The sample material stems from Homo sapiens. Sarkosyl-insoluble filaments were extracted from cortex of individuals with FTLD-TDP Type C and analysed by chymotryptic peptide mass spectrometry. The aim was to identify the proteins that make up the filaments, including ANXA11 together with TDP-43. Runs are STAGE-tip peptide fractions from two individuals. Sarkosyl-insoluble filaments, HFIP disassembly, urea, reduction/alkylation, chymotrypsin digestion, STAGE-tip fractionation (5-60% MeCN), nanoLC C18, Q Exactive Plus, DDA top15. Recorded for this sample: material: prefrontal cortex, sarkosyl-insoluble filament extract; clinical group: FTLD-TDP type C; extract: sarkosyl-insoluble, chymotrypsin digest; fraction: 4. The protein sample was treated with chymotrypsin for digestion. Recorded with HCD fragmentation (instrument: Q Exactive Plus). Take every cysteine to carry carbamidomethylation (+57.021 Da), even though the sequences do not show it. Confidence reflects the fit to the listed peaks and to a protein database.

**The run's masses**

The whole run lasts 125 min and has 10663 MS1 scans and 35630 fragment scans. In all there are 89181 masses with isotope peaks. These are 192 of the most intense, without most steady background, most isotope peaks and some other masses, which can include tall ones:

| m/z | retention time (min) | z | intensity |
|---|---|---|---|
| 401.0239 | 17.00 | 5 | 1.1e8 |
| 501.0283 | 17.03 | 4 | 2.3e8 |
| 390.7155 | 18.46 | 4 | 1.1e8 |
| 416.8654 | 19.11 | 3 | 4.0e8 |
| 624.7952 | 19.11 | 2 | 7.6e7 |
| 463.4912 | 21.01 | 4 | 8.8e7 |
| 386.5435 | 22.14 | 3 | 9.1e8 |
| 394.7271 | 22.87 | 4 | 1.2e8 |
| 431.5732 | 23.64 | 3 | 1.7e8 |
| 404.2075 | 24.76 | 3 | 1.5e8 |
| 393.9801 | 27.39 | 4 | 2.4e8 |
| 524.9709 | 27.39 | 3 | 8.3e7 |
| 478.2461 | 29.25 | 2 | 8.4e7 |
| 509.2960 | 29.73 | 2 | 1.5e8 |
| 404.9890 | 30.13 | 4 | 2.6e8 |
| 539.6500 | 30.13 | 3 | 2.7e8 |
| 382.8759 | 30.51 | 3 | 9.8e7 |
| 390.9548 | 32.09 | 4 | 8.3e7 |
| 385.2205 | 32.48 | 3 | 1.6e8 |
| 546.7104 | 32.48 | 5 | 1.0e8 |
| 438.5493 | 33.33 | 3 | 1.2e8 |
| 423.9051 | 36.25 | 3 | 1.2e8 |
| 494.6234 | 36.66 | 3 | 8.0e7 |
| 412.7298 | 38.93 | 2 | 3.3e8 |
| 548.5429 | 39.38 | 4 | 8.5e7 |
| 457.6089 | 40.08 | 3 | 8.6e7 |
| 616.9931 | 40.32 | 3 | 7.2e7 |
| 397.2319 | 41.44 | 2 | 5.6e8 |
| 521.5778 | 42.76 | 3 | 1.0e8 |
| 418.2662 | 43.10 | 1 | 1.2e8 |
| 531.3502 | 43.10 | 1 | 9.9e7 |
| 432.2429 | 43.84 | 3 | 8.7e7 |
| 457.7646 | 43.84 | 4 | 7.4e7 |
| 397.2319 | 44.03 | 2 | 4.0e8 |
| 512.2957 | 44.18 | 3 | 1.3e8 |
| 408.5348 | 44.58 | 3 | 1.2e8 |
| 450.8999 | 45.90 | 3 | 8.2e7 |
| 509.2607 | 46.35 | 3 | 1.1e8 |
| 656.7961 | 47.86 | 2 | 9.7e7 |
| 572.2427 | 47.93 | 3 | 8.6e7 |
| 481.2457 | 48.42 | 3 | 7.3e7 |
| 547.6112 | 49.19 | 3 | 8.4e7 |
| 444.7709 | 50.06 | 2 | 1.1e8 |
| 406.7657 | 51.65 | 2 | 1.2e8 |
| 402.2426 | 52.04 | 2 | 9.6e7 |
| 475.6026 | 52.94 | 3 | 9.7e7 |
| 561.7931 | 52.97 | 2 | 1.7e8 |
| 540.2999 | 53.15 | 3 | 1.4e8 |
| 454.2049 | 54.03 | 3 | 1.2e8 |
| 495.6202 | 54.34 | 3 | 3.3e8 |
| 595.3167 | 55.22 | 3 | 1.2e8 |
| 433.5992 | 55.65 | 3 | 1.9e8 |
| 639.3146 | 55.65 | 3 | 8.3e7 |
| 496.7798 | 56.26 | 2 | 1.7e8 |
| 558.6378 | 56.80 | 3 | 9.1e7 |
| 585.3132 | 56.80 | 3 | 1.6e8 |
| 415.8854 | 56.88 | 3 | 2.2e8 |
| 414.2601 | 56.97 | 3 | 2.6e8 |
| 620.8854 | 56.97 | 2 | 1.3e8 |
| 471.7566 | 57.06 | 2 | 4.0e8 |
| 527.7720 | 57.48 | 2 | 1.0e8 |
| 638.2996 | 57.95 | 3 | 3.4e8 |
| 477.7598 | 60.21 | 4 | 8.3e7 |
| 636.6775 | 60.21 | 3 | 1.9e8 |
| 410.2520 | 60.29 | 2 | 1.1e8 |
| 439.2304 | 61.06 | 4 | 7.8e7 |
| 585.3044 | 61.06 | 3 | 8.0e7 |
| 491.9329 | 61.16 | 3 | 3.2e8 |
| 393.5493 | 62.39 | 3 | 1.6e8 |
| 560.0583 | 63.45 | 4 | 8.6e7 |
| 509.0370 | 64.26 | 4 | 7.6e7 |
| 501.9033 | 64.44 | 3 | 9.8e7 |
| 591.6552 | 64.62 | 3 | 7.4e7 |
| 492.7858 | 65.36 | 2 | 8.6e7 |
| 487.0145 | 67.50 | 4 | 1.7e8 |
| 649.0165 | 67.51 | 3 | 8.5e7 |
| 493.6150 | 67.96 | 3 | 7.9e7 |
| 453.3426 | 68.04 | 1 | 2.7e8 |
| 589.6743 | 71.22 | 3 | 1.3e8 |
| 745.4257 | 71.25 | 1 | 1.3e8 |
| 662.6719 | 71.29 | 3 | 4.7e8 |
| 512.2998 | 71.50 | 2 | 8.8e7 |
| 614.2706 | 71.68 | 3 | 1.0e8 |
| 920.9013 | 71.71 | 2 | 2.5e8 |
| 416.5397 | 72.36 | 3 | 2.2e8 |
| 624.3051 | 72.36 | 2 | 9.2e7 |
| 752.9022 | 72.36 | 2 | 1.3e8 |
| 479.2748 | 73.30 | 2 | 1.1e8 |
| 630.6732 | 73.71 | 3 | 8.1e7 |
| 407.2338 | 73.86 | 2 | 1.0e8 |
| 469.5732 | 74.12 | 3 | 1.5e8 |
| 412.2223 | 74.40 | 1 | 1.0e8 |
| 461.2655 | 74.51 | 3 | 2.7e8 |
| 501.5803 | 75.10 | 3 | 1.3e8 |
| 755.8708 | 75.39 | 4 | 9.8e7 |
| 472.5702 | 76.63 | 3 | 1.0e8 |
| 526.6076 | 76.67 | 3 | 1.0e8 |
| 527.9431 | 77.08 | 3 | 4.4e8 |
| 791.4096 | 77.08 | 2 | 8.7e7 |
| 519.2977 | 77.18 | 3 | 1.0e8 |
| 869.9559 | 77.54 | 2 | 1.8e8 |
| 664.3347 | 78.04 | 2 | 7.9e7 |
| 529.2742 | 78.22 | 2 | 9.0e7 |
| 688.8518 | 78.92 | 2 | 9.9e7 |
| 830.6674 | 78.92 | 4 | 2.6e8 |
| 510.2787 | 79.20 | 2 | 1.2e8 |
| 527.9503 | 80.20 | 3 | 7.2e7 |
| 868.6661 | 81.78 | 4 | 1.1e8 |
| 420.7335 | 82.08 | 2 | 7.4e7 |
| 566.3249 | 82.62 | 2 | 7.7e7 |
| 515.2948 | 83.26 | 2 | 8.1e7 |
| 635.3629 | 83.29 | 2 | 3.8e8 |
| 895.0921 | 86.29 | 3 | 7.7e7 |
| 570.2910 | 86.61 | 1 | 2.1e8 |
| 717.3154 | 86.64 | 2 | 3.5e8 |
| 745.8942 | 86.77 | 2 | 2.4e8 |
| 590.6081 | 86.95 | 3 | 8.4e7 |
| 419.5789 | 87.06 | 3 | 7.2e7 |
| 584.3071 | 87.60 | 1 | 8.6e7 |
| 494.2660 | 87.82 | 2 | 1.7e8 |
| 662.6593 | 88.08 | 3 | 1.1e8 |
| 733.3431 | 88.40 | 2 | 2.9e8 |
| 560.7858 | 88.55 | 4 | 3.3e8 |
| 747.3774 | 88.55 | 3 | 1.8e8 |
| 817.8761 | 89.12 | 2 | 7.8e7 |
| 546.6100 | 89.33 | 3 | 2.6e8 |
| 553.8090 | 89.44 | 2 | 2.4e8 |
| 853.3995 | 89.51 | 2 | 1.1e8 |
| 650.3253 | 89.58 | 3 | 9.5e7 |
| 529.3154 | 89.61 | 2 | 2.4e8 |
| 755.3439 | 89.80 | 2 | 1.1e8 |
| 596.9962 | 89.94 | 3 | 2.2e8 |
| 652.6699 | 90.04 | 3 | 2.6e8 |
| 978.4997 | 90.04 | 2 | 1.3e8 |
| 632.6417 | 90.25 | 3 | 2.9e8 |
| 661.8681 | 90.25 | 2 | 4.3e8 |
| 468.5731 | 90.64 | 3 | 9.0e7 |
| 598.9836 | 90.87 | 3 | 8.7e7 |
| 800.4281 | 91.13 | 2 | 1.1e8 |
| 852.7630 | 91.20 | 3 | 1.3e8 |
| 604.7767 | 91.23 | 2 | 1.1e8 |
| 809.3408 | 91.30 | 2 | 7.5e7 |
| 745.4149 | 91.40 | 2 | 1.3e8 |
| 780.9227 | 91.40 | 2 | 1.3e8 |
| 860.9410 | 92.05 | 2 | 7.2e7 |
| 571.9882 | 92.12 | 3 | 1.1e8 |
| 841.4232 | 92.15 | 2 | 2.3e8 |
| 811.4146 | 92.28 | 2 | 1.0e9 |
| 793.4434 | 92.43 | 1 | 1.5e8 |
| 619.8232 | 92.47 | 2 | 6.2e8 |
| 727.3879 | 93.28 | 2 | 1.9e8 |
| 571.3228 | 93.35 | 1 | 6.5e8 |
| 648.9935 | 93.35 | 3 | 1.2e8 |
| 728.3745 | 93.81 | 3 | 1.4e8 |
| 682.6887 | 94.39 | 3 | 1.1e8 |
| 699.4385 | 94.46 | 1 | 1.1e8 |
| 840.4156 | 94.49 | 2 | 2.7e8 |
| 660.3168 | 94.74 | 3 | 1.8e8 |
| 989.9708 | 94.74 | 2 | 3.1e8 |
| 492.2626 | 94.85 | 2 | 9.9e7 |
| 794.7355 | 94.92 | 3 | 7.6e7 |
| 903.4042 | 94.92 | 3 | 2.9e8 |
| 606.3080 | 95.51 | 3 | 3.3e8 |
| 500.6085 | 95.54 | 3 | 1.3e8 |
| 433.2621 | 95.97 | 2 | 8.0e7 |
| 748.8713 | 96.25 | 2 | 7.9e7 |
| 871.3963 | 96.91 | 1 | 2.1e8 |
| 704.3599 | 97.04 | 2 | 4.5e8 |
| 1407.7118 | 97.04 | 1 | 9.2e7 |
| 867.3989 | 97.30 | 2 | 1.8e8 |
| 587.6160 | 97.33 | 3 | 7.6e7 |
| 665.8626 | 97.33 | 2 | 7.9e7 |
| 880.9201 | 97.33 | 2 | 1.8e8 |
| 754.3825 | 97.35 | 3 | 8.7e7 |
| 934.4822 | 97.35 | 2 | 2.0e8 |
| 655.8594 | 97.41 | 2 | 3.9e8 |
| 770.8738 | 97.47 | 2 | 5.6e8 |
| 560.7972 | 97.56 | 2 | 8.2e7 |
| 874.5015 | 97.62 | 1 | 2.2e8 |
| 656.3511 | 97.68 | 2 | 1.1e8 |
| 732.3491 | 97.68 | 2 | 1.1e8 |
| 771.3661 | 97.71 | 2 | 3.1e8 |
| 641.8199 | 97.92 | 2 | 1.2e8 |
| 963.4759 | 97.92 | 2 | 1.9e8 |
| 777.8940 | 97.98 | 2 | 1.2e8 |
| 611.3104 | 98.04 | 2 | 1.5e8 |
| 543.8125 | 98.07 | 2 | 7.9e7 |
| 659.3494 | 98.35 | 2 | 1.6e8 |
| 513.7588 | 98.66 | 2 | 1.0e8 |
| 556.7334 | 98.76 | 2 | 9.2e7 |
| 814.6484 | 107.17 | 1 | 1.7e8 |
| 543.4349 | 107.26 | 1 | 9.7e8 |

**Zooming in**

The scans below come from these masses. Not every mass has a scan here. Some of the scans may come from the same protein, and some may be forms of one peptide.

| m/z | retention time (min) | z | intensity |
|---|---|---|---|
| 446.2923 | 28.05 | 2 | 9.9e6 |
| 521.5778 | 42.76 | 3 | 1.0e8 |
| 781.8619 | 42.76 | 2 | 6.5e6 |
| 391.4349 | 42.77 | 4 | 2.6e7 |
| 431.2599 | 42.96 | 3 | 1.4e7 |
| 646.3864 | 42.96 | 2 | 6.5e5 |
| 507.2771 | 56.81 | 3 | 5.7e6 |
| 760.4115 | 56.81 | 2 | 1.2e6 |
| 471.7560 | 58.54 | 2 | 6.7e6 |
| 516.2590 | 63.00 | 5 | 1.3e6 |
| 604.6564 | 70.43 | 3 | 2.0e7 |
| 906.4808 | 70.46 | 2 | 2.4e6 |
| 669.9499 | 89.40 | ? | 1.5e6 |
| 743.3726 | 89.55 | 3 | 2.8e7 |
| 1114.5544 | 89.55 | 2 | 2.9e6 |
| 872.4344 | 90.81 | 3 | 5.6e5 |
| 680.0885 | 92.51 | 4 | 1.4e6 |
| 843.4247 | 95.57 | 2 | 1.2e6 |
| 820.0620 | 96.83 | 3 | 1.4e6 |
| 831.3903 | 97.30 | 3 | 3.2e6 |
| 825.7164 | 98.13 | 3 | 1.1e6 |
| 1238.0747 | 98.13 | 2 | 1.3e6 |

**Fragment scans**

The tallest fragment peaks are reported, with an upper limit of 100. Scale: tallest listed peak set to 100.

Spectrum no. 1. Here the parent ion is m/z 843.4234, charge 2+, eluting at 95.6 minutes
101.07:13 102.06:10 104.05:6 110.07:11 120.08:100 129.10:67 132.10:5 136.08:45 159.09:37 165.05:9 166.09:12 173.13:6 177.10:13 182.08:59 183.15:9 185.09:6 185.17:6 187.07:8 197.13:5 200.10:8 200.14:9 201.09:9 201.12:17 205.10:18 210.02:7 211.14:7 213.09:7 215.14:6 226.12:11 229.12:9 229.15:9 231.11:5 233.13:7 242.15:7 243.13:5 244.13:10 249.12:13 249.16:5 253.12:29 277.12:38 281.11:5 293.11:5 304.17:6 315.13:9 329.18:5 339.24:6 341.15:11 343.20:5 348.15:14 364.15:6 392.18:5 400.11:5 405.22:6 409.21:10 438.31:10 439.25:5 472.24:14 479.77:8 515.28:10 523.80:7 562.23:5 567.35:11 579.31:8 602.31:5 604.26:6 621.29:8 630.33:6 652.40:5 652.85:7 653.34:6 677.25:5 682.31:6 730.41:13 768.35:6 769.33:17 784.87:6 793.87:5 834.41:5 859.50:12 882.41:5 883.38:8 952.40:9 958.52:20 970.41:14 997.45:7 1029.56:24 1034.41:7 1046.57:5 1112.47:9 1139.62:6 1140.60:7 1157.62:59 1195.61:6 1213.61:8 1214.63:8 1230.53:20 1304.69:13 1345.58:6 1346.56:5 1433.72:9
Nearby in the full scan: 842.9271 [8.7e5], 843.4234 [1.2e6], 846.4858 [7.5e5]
Annotation:
120.08	imm(F)
182.08	y1
1157.62	b10
136.08	imm(Y)
253.12	y2
1029.56	b9
1230.53	y10-H2O
958.52	b8
348.15	int FEA
730.41	b6
101.07	imm(Q)
1304.69	b11
567.35	b5
102.06	imm(E)
515.28	b9^2
438.31	b4
315.13	int DAQ
1433.72	b12
579.31	b10^2
479.77	b8^2
652.85	b11^2
1140.60	b10-NH3
339.24	b3
364.15	y3-H2O
392.18	int VEY
834.41	precursor-H2O^2
602.31	int PIVEY
439.25	int PIVE
Possible identities:
#1 KPIVEYIDAQFEAY | high
From: Septin-11 (SEPTIN11, Q9NVA2)

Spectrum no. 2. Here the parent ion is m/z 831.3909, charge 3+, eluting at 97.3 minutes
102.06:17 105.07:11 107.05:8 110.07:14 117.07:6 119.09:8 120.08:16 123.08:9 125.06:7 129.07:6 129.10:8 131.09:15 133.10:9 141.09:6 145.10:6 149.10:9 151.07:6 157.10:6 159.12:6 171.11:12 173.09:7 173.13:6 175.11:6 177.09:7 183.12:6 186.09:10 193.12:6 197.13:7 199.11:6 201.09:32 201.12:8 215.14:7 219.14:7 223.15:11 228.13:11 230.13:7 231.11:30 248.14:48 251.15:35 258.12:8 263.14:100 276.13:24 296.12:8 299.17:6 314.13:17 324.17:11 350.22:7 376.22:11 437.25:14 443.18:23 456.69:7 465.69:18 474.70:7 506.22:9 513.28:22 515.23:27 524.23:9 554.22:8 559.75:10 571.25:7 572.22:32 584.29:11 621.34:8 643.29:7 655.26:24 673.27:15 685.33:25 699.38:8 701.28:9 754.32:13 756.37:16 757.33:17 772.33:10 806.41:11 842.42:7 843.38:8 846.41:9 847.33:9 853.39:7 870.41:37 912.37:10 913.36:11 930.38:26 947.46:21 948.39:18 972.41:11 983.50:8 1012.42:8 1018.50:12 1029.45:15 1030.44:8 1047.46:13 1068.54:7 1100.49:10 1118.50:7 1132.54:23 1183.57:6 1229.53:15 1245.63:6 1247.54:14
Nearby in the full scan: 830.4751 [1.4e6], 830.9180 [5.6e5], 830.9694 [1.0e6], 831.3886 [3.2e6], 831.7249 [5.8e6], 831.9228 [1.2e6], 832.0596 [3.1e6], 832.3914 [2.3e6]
Annotation:
263.14	y2
248.14	a2
572.22	int PTDEE
930.38	b8-H2O
276.13	b2
1132.54	y10
443.18	int PTDE
513.28	y4
947.46	y8
948.39	b8
102.06	imm(E)
314.13	int PTD
120.08	imm(F)
673.27	int PTDEET
1029.45	b9-H2O
1229.53	b11-H2O
110.07	imm(H)
437.25	int SVHL
1247.54	b11
1047.46	b9
1018.50	y9
376.22	y3
324.17	int SVH
1100.49	b10-H2O
846.41	y7
701.28	b6-NH3
258.12	b2-H2O
1030.44	b9-NH3
296.12	int PTD-H2O
699.38	y6
1118.50	b10
571.25	b5-H2O
1068.54	y10-CH4SO
350.22	int VHL
1245.63	y11
299.17	int INA
Possible identities:
#1 QFPTDEETVAEINATM(+15.99)SVHLPF | high
From: Septin-11 (SEPTIN11, Q9NVA2)

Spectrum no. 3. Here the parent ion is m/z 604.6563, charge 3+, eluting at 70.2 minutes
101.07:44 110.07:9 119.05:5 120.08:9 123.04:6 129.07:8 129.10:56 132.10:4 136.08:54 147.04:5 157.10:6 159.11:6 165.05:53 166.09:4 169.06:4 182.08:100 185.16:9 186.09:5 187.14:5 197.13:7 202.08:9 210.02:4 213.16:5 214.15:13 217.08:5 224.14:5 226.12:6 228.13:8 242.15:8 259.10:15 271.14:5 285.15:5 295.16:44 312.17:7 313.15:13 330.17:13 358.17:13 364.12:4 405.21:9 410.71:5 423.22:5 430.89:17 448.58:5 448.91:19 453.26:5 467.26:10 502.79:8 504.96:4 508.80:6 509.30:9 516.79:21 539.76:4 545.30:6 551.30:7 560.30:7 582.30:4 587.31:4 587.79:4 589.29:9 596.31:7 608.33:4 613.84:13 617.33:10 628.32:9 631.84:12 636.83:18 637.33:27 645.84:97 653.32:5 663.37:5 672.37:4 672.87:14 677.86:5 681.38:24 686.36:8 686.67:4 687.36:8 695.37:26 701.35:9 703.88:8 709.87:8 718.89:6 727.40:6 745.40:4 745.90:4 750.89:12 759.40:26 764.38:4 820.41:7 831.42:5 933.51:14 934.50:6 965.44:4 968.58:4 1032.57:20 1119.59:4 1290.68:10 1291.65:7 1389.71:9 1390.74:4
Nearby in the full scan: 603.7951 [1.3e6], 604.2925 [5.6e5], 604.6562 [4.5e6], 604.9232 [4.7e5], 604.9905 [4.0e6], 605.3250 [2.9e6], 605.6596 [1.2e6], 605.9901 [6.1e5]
Annotation:
182.08	y1
645.84	b12^2
129.10	int GV-CO
136.08	imm(Y)
295.16	y2
101.07	imm(Q)
637.33	b12-NH3^2
695.37	b13^2
759.40	b14^2
516.79	b9^2
1032.57	b9
636.83	b12-H2O^2
259.10	int SNG
933.51	b8
358.17	int VSNG
214.15	int QI-CO
750.89	b14-NH3^2
467.26	b8^2
617.33	b11^2
1290.68	b12
405.21	y3-H2O
202.08	int SN
185.16	int LV-CO
686.36	b13-H2O^2
242.15	int QI
228.13	int VQ
820.41	b7
560.30	b10^2
551.30	b10-H2O^2
1291.65	y12-CH4SO
157.10	int GV
213.16	int LV
285.15	int GVQ
271.14	int NGV
217.08	int SE
410.71	b7^2
423.22	y3
1119.59	b10
968.58	b9-CH4SO
364.12	int M(+15.99)SE
608.33	b11-H2O^2
Possible identities:
#1 KSKIM(+15.99)SELVSNGVQIY | high
From: Septin-11 (SEPTIN11, Q9NVA2)

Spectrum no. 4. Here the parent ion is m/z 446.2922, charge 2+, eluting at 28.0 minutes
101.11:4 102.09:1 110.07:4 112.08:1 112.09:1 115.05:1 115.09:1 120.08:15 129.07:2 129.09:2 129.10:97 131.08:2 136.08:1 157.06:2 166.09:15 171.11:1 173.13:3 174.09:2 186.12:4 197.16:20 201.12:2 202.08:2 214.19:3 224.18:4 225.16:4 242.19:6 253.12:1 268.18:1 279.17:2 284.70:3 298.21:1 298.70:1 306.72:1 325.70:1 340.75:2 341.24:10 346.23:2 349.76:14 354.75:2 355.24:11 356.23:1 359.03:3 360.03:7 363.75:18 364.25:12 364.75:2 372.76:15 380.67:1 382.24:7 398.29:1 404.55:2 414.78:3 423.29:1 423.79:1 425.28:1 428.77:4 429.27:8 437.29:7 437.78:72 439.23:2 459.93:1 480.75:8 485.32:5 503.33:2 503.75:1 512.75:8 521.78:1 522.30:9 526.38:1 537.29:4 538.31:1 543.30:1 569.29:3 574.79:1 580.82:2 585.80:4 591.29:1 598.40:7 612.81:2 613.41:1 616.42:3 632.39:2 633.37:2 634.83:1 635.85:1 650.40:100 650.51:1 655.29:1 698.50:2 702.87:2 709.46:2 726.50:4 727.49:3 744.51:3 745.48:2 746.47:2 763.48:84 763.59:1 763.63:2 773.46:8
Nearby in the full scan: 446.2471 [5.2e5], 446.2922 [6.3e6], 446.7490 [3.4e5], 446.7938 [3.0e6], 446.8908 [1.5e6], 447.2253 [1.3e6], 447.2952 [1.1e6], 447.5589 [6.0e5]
Annotation:
650.40	y5
763.48	y6
437.78	precursor-NH3^2
363.75	b6^2
120.08	imm(F)
166.09	y1
355.24	b6-NH3^2
522.30	y4
382.24	y6^2
437.29	precursor-H2O^2
242.19	b2
485.32	int IKRS
224.18	b2-H2O
101.11	a1
726.50	b6
225.16	b2-NH3
214.19	a2
173.13	int SL-CO
354.75	b6-H2O^2
633.37	y5-NH3
201.12	int SL
709.46	b6-NH3
279.17	y2
632.39	y5-H2O
398.29	int IKR
613.41	b5
526.38	b4
298.70	b5-NH3^2
298.21	b5-H2O^2
325.70	y5^2
112.09	imm(R-NH3)
Possible identities:
#1 KIKRSLF | high
From: Septin-11 (SEPTIN11, Q9NVA2) (or a close relative)

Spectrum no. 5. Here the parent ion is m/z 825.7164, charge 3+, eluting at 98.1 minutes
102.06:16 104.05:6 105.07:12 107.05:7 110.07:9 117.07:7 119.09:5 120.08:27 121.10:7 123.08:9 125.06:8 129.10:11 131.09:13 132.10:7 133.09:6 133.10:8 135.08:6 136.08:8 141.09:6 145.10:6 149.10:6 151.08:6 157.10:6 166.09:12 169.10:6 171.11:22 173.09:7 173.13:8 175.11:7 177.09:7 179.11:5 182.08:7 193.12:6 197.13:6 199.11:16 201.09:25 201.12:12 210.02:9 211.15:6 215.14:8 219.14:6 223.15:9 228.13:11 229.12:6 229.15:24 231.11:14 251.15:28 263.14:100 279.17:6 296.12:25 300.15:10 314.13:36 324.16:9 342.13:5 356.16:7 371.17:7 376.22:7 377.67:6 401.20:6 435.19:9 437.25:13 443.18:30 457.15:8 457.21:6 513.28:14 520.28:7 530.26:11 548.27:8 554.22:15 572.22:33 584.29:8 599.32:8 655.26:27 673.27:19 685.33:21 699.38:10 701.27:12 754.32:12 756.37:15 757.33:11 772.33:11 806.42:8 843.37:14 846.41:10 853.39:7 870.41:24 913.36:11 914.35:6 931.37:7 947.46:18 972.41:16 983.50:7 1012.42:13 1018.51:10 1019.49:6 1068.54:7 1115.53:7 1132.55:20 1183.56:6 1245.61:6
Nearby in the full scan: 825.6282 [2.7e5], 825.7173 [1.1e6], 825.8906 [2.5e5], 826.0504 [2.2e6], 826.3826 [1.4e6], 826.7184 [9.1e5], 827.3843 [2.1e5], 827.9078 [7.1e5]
Compared with scan 2, the neutral mass is about 17.02 Da lighter. Shared peaks include that scan's y3, y4, y6, y7, y8, y9, y10 and y11. Shifted by that mass: scan 2's b8 to 931.37.
Annotation:
263.14	y2
314.13	int PTD
572.22	int PTDEE
443.18	int PTDE
120.08	imm(F)
296.12	int PTD-H2O
1132.55	y10
673.27	int PTDEET
947.46	y8
102.06	imm(E)
554.22	b5-H2O
231.11	a2
513.28	y4
1012.42	b9-H2O
437.25	int SVHL
701.27	b6
166.09	y1
913.36	b8-H2O
300.15	int VAE
699.38	y6
1018.51	y9
846.41	y7
435.19	int TM(+15.99)SV
110.07	imm(H)
324.16	int SVH
376.22	y3
1115.53	y10-NH3
931.37	b8
356.16	b3
1068.54	y10-CH4SO
914.35	b8-NH3
104.05	imm(M)
401.20	int ETVA
457.21	b4
1245.61	y11
Possible identities:
#1 (-17.03)-QFPTDEETVAEINATM(+15.99)SVHLPF | high
From: Septin-11 (SEPTIN11, Q9NVA2)

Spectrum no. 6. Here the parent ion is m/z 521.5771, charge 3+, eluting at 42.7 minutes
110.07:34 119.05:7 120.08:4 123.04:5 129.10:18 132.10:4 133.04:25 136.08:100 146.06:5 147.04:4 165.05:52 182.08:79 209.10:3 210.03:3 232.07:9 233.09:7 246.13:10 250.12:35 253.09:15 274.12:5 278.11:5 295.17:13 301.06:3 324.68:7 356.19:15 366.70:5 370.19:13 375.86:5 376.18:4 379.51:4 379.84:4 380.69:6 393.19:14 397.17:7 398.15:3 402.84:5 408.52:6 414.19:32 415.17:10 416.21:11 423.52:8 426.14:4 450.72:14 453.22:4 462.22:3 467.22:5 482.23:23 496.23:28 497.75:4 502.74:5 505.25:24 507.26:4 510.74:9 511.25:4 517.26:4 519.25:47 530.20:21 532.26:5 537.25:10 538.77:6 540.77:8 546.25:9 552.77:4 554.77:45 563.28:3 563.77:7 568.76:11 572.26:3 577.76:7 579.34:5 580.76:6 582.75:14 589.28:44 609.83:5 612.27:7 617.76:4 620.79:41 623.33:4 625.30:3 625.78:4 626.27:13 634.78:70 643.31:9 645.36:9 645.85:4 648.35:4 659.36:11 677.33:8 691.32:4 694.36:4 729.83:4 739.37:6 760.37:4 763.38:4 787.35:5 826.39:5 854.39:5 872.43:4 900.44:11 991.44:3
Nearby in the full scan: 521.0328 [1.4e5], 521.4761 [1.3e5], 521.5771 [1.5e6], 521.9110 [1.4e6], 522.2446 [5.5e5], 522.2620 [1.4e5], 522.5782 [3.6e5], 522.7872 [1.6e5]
Annotation:
136.08	imm(Y)
182.08	y1
634.78	b10^2
519.25	b8^2
554.77	b9^2
250.12	a2
110.07	imm(H)
133.04	imm(C(cam))
530.20	b4
253.09	int HD
450.72	b7^2
626.27	b10-NH3^2
295.17	y2
900.44	b7
246.13	int CL-CO
415.17	b3
546.25	b9-NH3^2
510.74	b8-NH3^2
232.07	int AC
643.31	y10^2
278.11	b2
787.35	b6
274.12	int CL
691.32	b11^2
517.26	y8^2
625.78	b10-H2O^2
209.10	int HA
398.15	b3-NH3
Possible identities:
#1 NYHDTRIHACLY | high
From: Septin-11 (SEPTIN11, Q9NVA2)

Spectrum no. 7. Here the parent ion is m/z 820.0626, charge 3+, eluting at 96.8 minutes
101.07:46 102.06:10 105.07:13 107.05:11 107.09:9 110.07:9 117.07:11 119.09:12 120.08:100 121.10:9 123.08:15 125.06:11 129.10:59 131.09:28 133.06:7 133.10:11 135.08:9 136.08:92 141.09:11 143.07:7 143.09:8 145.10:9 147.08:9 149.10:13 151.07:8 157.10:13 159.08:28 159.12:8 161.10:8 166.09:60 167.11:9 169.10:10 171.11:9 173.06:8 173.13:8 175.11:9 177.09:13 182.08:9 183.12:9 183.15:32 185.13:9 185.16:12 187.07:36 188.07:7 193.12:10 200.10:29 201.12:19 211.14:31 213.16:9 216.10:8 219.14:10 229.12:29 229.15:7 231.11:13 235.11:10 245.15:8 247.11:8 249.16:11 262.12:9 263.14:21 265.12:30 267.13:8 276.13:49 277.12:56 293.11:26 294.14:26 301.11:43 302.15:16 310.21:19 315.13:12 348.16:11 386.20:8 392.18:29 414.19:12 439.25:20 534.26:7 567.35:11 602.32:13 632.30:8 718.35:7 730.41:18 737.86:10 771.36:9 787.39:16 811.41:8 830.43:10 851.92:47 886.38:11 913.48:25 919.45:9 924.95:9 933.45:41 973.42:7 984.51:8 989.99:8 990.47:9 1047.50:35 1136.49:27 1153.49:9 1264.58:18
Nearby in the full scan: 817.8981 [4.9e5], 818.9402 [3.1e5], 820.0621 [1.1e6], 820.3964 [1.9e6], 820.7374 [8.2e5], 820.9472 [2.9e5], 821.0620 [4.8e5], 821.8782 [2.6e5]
Annotation:
120.08	imm(F)
136.08	imm(Y)
166.09	y1
277.12	y2-NH3
276.13	y2-H2O
851.92	b15^2
101.07	imm(Q)
301.11	b3
933.45	b16^2
1047.50	b18^2
392.18	int VEY
1136.49	b10
294.14	y2
439.25	int PIVE
310.21	int PIV
1264.58	b11
787.39	b14^2
602.32	int PIVEY
315.13	int DAQ
414.19	b4
886.38	b8
348.16	y3-NH3
102.06	imm(E)
737.86	b13^2
771.36	b7
173.06	b2
989.99	b17^2
386.20	a4
973.42	b9
Possible identities:
#1 GDQINKDDSYKPIVEYIDAQF | high
From: Septin-11 (SEPTIN11, Q9NVA2)

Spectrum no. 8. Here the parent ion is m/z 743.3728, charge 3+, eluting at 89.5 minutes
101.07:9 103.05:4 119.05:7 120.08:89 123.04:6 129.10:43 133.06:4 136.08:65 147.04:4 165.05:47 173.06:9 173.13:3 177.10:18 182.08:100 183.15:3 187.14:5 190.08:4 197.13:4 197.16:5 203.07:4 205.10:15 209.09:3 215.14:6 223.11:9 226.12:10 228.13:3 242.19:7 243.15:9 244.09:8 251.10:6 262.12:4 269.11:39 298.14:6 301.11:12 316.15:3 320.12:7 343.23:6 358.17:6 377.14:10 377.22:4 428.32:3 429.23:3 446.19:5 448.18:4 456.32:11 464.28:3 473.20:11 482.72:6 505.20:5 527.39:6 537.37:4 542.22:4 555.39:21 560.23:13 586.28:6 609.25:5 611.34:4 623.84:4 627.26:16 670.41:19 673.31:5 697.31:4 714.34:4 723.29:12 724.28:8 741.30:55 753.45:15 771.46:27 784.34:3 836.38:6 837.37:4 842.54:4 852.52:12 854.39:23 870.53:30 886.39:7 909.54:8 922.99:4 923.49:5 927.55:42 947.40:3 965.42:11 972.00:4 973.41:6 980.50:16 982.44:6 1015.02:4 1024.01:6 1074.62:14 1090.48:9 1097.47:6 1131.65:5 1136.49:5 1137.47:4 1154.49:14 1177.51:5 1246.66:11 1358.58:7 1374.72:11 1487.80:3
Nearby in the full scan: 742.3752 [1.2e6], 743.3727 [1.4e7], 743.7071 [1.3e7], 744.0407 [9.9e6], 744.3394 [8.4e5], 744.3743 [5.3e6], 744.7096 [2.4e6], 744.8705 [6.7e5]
Annotation:
182.08	y1
120.08	imm(F)
136.08	imm(Y)
741.30	y6
927.55	b9
269.11	y2
870.53	b8
771.46	b7
854.39	y7
555.39	b5
670.41	b6
177.10	int GF-CO
627.26	y5
980.50	b18^2
753.45	b7-H2O
205.10	int GF
1074.62	b10
1154.49	y10
723.29	y6-H2O
301.11	int GDQ
852.52	b8-H2O
965.42	y8-NH3
456.32	b4
473.20	int NKDD
1374.72	b13
1246.66	b12
377.14	int GFGD
243.15	int NK
101.07	imm(Q)
173.06	int GD
244.09	int DQ
724.28	y6-NH3
909.54	b9-H2O
1358.58	y12
320.12	int FGD
242.19	b2
298.14	int VDT-H2O
836.38	y7-H2O
527.39	a5
1097.47	y9
215.14	int LT
982.44	y8
343.23	b3
1024.01	b19^2
482.72	y8-H2O^2
251.10	y2-H2O
358.17	int NKD
923.49	b17^2 isotope
1136.49	y10-H2O
609.25	y5-H2O
187.14	int LT-CO
446.19	int KDDS
203.07	int DS
262.12	int GFG
448.18	int FGDQ
1015.02	b19-H2O^2
972.00	b18-NH3^2
537.37	b5-H2O
837.37	y15^2
922.99	b17^2
197.13	int LT-H2O
1137.47	y10-NH3
623.84	b12^2
464.28	b9^2
316.15	int VDT
429.23	int TIVD
1487.80	b14
428.32	a4
228.13	int IN
Possible identities:
#1 KLTIVDTVGFGDQINKDDSY | high
From: Septin-11 (SEPTIN11, Q9NVA2)

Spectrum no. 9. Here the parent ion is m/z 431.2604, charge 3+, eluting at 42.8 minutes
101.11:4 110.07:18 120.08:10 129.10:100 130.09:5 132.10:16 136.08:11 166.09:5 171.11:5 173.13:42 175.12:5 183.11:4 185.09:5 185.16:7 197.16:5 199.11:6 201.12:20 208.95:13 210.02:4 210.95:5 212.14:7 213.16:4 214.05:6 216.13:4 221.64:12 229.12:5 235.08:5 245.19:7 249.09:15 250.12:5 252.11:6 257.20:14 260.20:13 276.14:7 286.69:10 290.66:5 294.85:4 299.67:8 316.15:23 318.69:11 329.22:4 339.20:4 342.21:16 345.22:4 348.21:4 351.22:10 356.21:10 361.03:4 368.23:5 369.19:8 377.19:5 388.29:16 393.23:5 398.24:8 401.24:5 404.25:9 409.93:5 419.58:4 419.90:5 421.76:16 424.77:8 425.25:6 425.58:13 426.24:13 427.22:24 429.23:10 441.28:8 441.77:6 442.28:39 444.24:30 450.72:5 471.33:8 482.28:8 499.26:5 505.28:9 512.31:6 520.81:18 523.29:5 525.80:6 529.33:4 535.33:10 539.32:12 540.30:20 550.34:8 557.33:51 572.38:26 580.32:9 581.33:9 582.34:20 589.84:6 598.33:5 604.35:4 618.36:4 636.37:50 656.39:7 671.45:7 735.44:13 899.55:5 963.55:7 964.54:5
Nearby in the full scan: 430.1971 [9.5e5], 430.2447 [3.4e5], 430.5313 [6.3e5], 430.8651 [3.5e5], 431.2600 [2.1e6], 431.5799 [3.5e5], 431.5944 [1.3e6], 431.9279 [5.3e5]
Annotation:
557.33	b5
636.37	y5
444.24	b4
572.38	y5-CH4SO
427.22	b4-NH3
316.15	int SLD
540.30	b5-NH3
582.34	y10^2
132.10	y1
388.29	y3
735.44	y6
260.20	y2
425.58	precursor-NH3^3
426.24	b4-H2O
539.32	b5-H2O
318.69	y5^2
286.69	y5-CH4SO^2
429.23	int SLDL
535.33	y4
505.28	int TM(+15.99)KK
424.77	y7^2
482.28	y8^2
550.34	y10-CH4SO^2
471.33	y4-CH4SO
656.39	b6
963.55	y8
671.45	y6-CH4SO
199.11	b2-NH3
425.25	precursor-H2O^3
377.19	int TM(+15.99)K
409.93	precursor-CH4SO^3
368.23	y6^2
329.22	b3
101.11	a1
618.36	y5-H2O
216.13	b2
Possible identities:
#1 KSLDLVTM(+15.99)KKL | high
From: Septin-11 (SEPTIN11, Q9NVA2) (or a close relative)

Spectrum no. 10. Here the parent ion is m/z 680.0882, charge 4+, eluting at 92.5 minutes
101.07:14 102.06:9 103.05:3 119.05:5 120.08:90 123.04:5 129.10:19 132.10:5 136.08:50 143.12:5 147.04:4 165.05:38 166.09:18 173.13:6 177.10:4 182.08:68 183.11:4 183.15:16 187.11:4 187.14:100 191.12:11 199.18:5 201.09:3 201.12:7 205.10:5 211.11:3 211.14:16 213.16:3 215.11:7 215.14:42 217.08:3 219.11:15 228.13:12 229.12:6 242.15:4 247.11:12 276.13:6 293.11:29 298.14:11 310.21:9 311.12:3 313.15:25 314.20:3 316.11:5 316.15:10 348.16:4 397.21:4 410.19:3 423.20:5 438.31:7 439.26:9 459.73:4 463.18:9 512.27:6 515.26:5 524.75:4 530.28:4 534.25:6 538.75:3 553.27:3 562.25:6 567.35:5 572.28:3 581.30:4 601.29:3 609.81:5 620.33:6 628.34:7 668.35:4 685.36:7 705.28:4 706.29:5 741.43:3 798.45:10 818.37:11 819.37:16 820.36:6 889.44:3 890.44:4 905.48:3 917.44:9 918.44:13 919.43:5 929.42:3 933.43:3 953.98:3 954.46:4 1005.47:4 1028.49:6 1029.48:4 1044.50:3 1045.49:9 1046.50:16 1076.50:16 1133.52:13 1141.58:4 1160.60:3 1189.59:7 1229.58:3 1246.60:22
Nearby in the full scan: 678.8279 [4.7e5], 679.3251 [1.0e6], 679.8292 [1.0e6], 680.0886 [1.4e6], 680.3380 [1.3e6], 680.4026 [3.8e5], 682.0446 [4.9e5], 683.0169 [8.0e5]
Annotation:
187.14	a2
120.08	imm(F)
182.08	y1
136.08	imm(Y)
215.14	b2
293.11	y2-H2O
101.07	imm(Q)
298.14	int VDT-H2O
316.15	int VDT
102.06	imm(E)
310.21	int PIV
439.26	int PIVE
438.31	int KPIV
512.27	b5-H2O
620.33	y5
668.35	b7-H2O
530.28	b5
314.20	b3
1044.50	y18^2
311.12	y2
410.19	y3
Possible identities:
#1 TIVDTVGFGDQINKDDSYKPIVEY via the M+1 peak | fairly high
From: Septin-11 (SEPTIN11, Q9NVA2)

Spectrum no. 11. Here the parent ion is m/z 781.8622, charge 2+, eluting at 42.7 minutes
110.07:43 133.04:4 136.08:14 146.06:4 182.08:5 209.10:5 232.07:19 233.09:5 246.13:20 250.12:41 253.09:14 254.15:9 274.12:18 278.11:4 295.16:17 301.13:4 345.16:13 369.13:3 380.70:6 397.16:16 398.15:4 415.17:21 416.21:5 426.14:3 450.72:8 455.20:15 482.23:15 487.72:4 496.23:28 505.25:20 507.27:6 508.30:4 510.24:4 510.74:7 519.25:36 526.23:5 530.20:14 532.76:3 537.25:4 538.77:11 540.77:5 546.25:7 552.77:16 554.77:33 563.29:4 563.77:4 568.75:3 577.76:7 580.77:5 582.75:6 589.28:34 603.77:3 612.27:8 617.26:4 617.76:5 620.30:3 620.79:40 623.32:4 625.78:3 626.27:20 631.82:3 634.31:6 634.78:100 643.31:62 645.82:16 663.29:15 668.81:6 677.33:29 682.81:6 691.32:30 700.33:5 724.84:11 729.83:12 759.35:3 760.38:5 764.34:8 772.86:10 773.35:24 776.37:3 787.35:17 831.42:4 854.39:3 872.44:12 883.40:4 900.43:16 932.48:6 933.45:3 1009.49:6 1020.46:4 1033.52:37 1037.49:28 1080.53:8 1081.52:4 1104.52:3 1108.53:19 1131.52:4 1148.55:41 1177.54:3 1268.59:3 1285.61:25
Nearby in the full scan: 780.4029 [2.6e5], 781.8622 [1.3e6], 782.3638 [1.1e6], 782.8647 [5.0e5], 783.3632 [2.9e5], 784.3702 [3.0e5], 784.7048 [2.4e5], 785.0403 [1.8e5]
The same neutral mass as scan 6, in a different charge state and at about the same time. Shared peaks include that scan's b7^2, b8^2, b9^2, b10^2, b11^2, y1, y2 and y10^2.
Annotation:
634.78	b10^2
643.31	y10^2
110.07	imm(H)
1148.55	y9
250.12	a2
1033.52	y8
519.25	b8^2
554.77	b9^2
691.32	b11^2
1037.49	b8
1285.61	y10
773.35	precursor-NH3^2
415.17	b3
246.13	int CL-CO
626.27	b10-NH3^2
1108.53	b9
232.07	int AC
274.12	int CL
787.35	b6
295.16	y2
397.16	b3-H2O
900.43	b7
663.29	y5
455.20	y3
136.08	imm(Y)
530.20	b4
253.09	int HD
345.16	int ACL
872.44	a7
724.84	y11^2
772.86	precursor-H2O^2
450.72	b7^2
1080.53	a9
546.25	b9-NH3^2
510.74	b8-NH3^2
932.48	y7
634.31	y10-H2O^2
1009.49	a8
682.81	b11-NH3^2
209.10	int HA
182.08	y1
526.23	y4
1131.52	y9-NH3
1020.46	b8-NH3
301.13	int YH
278.11	b2
398.15	b3-NH3
510.24	b8-H2O^2
883.40	b7-NH3
133.04	imm(C(cam))
508.30	int TRIH
1268.59	y10-NH3
369.13	int HAC
776.37	y6
759.35	a6
Possible identities:
#1 NYHDTRIHACLY | high
From: Septin-11 (SEPTIN11, Q9NVA2)

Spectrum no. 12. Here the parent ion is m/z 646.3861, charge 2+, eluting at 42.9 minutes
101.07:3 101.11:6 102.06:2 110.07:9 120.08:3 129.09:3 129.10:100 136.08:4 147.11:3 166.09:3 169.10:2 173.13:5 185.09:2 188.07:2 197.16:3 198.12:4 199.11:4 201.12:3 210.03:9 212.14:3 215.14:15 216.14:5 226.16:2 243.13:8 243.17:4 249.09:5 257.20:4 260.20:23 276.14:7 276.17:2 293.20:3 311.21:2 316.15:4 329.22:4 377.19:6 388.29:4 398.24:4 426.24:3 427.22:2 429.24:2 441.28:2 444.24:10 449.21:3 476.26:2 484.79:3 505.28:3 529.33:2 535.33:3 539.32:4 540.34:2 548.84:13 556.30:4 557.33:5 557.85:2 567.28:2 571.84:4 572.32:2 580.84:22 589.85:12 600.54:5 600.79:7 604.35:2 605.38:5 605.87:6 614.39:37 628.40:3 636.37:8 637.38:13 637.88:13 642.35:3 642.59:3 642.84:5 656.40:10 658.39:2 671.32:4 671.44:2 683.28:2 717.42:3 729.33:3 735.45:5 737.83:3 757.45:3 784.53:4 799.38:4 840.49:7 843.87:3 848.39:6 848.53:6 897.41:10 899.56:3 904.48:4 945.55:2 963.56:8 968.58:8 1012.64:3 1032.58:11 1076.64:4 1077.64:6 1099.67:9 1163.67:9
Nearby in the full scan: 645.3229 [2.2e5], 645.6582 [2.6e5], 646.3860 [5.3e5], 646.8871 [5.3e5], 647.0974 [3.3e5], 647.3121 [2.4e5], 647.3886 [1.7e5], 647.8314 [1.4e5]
The same neutral mass as scan 9, at another charge and at about the same time. The peaks in common include that scan's b5, b6, y2, y3, y4, y5, y6 and y8.
Annotation:
614.39	precursor-CH4SO^2
260.20	y2
580.84	b10^2
637.88	precursor-NH3^2
637.38	precursor-H2O^2
1032.58	b9
444.24	b4
656.40	b6
1163.67	y10
1099.67	y10-CH4SO
636.37	y5
968.58	b9-CH4SO
963.56	y8
840.49	b8-CH4SO
848.53	y7
377.19	int TM(+15.99)K
101.11	a1
735.45	y6
216.14	b2
557.33	b5
388.29	y3
316.15	int SLD
784.53	y7-CH4SO
571.84	b10-H2O^2
1076.64	y9
243.17	y2-NH3
904.48	b8
329.22	b3
199.11	b2-NH3
198.12	b2-H2O
539.32	b5-H2O
426.24	b4-H2O
717.42	y6-H2O
899.56	y8-CH4SO
757.45	b7
505.28	int TM(+15.99)KK
535.33	y4
1012.64	y9-CH4SO
476.26	int VTM(+15.99)K
572.32	b10-NH3^2
945.55	y8-H2O
427.22	b4-NH3
529.33	a5
429.24	int SLDL
311.21	b3-H2O
Possible identities:
#1 KSLDLVTM(+15.99)KKL | high
From: Septin-11 (SEPTIN11, Q9NVA2) (or a close relative)

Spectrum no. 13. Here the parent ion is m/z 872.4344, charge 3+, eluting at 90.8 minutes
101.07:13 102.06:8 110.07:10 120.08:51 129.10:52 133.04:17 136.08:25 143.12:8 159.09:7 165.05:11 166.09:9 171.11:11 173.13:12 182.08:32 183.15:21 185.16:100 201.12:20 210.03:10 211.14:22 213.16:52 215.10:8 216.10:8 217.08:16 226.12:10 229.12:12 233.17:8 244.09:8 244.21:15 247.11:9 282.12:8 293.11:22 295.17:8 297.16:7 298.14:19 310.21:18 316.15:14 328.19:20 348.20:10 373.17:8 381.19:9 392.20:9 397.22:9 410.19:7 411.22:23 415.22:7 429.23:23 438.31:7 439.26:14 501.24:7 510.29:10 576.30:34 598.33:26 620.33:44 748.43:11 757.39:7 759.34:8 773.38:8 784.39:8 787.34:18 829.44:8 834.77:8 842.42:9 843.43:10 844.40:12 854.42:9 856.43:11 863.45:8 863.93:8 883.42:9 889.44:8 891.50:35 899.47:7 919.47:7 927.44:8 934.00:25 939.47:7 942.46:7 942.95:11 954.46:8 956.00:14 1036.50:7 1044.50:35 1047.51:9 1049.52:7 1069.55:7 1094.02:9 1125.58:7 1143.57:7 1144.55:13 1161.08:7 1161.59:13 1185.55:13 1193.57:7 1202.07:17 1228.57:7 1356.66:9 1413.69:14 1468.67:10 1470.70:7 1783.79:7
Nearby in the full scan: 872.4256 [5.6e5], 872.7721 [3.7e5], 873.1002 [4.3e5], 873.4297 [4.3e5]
Annotation:
185.16	a2
213.16	b2
120.08	imm(F)
620.33	y5
1044.50	y18^2
182.08	y1
136.08	imm(Y)
411.22	b4-H2O
429.23	b4
293.11	y2-H2O
328.19	b3
298.14	int VDT-H2O
310.21	int PIV
1202.07	y21^2
439.26	int PIVE
316.15	int VDT
101.07	imm(Q)
1144.55	y20^2
844.40	b16-NH3^2
748.43	y6
856.43	y14^2
510.29	b5-H2O
1356.66	y11
1094.02	y19^2
102.06	imm(E)
410.19	y3
1470.70	y12
438.31	int KPIV
1228.57	y10
415.22	int VDTV
942.46	y16^2
1193.57	y21-NH3^2
Possible identities:
#1 IVDTVGFGDQINKDDSYKPIVEY | high
From: Septin-11 (SEPTIN11, Q9NVA2)

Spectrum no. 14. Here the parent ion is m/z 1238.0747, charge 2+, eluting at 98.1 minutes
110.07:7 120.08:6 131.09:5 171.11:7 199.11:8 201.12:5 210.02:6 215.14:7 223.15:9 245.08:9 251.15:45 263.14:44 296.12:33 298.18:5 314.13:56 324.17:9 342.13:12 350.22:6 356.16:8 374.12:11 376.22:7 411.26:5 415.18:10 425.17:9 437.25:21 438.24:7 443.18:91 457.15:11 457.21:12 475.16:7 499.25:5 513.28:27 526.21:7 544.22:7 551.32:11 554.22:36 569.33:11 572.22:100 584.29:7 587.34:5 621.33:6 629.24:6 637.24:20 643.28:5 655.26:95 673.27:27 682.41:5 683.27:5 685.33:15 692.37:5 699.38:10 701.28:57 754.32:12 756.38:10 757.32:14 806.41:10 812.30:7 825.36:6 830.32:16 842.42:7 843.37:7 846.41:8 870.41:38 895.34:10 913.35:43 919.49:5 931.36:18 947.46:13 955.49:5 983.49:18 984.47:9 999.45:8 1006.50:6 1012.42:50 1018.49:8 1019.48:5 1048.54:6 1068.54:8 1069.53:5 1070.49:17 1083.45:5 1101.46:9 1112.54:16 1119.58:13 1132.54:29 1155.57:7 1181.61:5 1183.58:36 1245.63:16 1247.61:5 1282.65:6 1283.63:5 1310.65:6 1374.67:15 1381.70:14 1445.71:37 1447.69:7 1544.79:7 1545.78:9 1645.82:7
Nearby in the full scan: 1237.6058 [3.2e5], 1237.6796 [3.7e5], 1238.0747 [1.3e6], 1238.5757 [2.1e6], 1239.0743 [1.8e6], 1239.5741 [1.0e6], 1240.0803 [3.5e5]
The same neutral mass as scan 5, in a different charge state and at about the same time. The peaks in common include that scan's y3, y4, y6, y7, y8, y9, y10 and y11.
Annotation:
443.18	int PTDE
701.28	b6
314.13	int PTD
1012.42	b9-H2O
263.14	y2
913.35	b8-H2O
1445.71	y13
554.22	b5-H2O
296.12	int PTD-H2O
1132.54	y10
673.27	int PTDEET
513.28	y4
437.25	int SVHL
931.36	b8
1245.63	y11
830.32	b7
1374.67	y12
1381.70	y13-CH4SO
947.46	y8
457.21	b4
374.12	int DEE
699.38	y6
1101.46	b10
324.17	int SVH
1545.78	y14 isotope
1018.49	y9
846.41	y7
1068.54	y10-CH4SO
356.16	b3
110.07	imm(H)
1544.79	y14
475.16	int TDEE
376.22	y3
1645.82	y15
812.30	b7-H2O
120.08	imm(F)
350.22	int VHL
1083.45	b10-H2O
683.27	b6-H2O
Possible identities:
#1 (-17.03)-QFPTDEETVAEINATM(+15.99)SVHLPF | high
From: Septin-11 (SEPTIN11, Q9NVA2)

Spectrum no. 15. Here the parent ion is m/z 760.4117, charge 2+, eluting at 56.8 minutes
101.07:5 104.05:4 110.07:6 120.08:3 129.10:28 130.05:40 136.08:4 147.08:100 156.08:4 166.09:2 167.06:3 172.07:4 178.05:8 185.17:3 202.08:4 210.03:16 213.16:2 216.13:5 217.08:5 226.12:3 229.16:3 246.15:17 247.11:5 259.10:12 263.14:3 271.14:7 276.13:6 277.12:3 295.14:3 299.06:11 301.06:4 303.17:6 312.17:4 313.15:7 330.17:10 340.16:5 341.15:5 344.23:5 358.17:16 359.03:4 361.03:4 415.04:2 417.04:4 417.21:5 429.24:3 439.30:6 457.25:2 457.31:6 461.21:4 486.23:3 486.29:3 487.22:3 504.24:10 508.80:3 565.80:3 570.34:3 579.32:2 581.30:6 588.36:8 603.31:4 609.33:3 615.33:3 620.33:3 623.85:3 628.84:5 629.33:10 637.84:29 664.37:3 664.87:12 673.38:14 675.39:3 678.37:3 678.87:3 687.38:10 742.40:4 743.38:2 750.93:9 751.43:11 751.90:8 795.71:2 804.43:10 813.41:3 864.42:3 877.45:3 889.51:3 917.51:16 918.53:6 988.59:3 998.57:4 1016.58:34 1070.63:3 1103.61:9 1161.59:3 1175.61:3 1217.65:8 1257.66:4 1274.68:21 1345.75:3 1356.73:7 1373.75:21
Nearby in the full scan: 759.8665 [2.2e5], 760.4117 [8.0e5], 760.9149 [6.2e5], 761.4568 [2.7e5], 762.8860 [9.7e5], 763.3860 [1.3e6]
Annotation:
147.08	y1
130.05	y1-NH3
1016.58	b9
637.84	b12^2
1373.75	b13
1274.68	b12
246.15	y2
358.17	int VSNG
917.51	b8
259.10	int SNG
804.43	b7
629.33	b12-NH3^2
504.24	y5
687.38	b13^2
1103.61	b10
588.36	b5
1217.65	b11
751.90	precursor-NH3^2
271.14	int NGV
1356.73	b13-NH3
439.30	b4-H2O
457.31	b4
303.17	y3
628.84	b12-H2O^2
216.13	b2
101.07	imm(Q)
344.23	b3
217.08	int SE
417.21	y4
202.08	int SN
1257.66	b12-NH3
603.31	y6
172.07	int NG
104.05	imm(M)
461.21	int IMSE
998.57	b9-H2O
570.34	b5-H2O
185.17	int LV-CO
675.39	b6
988.59	a9
508.80	b9^2
609.33	b11^2
678.87	b13-NH3^2
678.37	b13-H2O^2
1345.75	a13
487.22	y5-NH3
486.23	y5-H2O
213.16	int LV
Possible identities:
#1 KSKIMSELVSNGVQ | high
From: Septin-11 (SEPTIN11, Q9NVA2)

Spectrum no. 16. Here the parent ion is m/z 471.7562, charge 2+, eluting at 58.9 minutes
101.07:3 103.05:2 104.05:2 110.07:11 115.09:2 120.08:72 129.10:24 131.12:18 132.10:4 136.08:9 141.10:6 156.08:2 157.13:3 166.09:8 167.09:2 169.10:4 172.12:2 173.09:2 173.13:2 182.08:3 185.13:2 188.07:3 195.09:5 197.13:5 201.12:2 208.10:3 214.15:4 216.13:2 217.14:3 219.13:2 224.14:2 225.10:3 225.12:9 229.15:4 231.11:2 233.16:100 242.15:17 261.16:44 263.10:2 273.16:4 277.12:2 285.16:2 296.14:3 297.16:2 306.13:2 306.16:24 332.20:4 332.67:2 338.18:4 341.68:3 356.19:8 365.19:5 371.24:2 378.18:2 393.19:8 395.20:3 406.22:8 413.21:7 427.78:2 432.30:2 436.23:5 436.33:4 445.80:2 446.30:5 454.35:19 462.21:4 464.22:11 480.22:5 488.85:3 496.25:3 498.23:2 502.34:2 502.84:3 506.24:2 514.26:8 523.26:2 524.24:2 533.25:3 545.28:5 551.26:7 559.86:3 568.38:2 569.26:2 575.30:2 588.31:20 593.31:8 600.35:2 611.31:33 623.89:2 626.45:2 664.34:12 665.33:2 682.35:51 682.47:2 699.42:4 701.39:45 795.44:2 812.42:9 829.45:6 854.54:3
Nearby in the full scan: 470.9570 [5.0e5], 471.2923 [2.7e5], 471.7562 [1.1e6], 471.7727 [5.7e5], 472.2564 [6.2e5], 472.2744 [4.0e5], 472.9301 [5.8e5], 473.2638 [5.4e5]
Annotation:
233.16	a2
120.08	imm(F)
682.35	y7
261.16	b2
611.31	y6
306.16	y6^2
664.34	y7-H2O
110.07	imm(H)
393.19	int PTGH
356.19	y3
593.31	y6-H2O
514.26	y5
413.21	y4
141.10	int AP-CO
195.09	int GH
480.22	int PTGHS
332.20	b3
132.10	y1
338.18	y3-H2O
169.10	int AP
395.20	y4-H2O
341.68	y7^2
296.14	int TGH
496.25	y5-H2O
157.13	int IA-CO
225.10	int HS
167.09	int GH-CO
297.16	y6-H2O^2
185.13	int IA
795.44	y8
201.12	y2-H2O
219.13	y2
332.67	y7-H2O^2
Possible identities:
#1 FIAPTGHSL | high
From: Septin-11 (SEPTIN11, Q9NVA2) (or a close relative)

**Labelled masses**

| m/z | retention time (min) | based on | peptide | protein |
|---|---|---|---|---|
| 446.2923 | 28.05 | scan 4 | KIKRSLF | SEPTIN11 (or a close relative) |
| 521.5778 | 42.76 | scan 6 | NYHDTRIHACLY | SEPTIN11 |
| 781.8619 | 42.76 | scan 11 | NYHDTRIHACLY | SEPTIN11 |
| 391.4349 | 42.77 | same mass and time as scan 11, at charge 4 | NYHDTRIHACLY | SEPTIN11 |
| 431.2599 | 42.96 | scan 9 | KSLDLVTM(+15.99)KKL | SEPTIN11 (or a close relative) |
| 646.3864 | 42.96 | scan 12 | KSLDLVTM(+15.99)KKL | SEPTIN11 (or a close relative) |
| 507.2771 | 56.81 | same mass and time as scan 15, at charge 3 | KSKIMSELVSNGVQ | SEPTIN11 |
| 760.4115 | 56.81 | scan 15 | KSKIMSELVSNGVQ | SEPTIN11 |
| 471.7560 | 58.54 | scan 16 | FIAPTGHSL | SEPTIN11 (or a close relative) |
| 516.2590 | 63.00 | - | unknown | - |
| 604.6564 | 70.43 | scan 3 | KSKIM(+15.99)SELVSNGVQIY | SEPTIN11 |
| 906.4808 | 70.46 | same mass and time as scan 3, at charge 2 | KSKIM(+15.99)SELVSNGVQIY | SEPTIN11 |
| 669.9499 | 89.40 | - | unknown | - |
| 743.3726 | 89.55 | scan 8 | KLTIVDTVGFGDQINKDDSY | SEPTIN11 |
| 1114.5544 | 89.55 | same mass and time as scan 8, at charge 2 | KLTIVDTVGFGDQINKDDSY | SEPTIN11 |
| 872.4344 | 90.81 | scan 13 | IVDTVGFGDQINKDDSYKPIVEY | SEPTIN11 |
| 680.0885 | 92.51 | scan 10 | TIVDTVGFGDQINKDDSYKPIVEY via the M+1 peak | SEPTIN11 |
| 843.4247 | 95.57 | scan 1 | KPIVEYIDAQFEAY | SEPTIN11 |
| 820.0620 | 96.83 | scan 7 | GDQINKDDSYKPIVEYIDAQF | SEPTIN11 |
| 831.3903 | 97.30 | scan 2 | QFPTDEETVAEINATM(+15.99)SVHLPF | SEPTIN11 |
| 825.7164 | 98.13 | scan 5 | (-17.03)-QFPTDEETVAEINATM(+15.99)SVHLPF | SEPTIN11 |
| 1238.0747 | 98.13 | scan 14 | (-17.03)-QFPTDEETVAEINATM(+15.99)SVHLPF | SEPTIN11 |

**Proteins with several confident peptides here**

- Scans 1, 2, 3, 4, 5, 6, 7, 8, 9, 10, 11, 12, 13, 14, 15 and 16: 12 peptides of Septin-11 (SEPTIN11, Q9NVA2). These scans cover residues 95-128, 134-172 and 197-234 of its 429 residues. 3 of the peptides could also come from a close relative.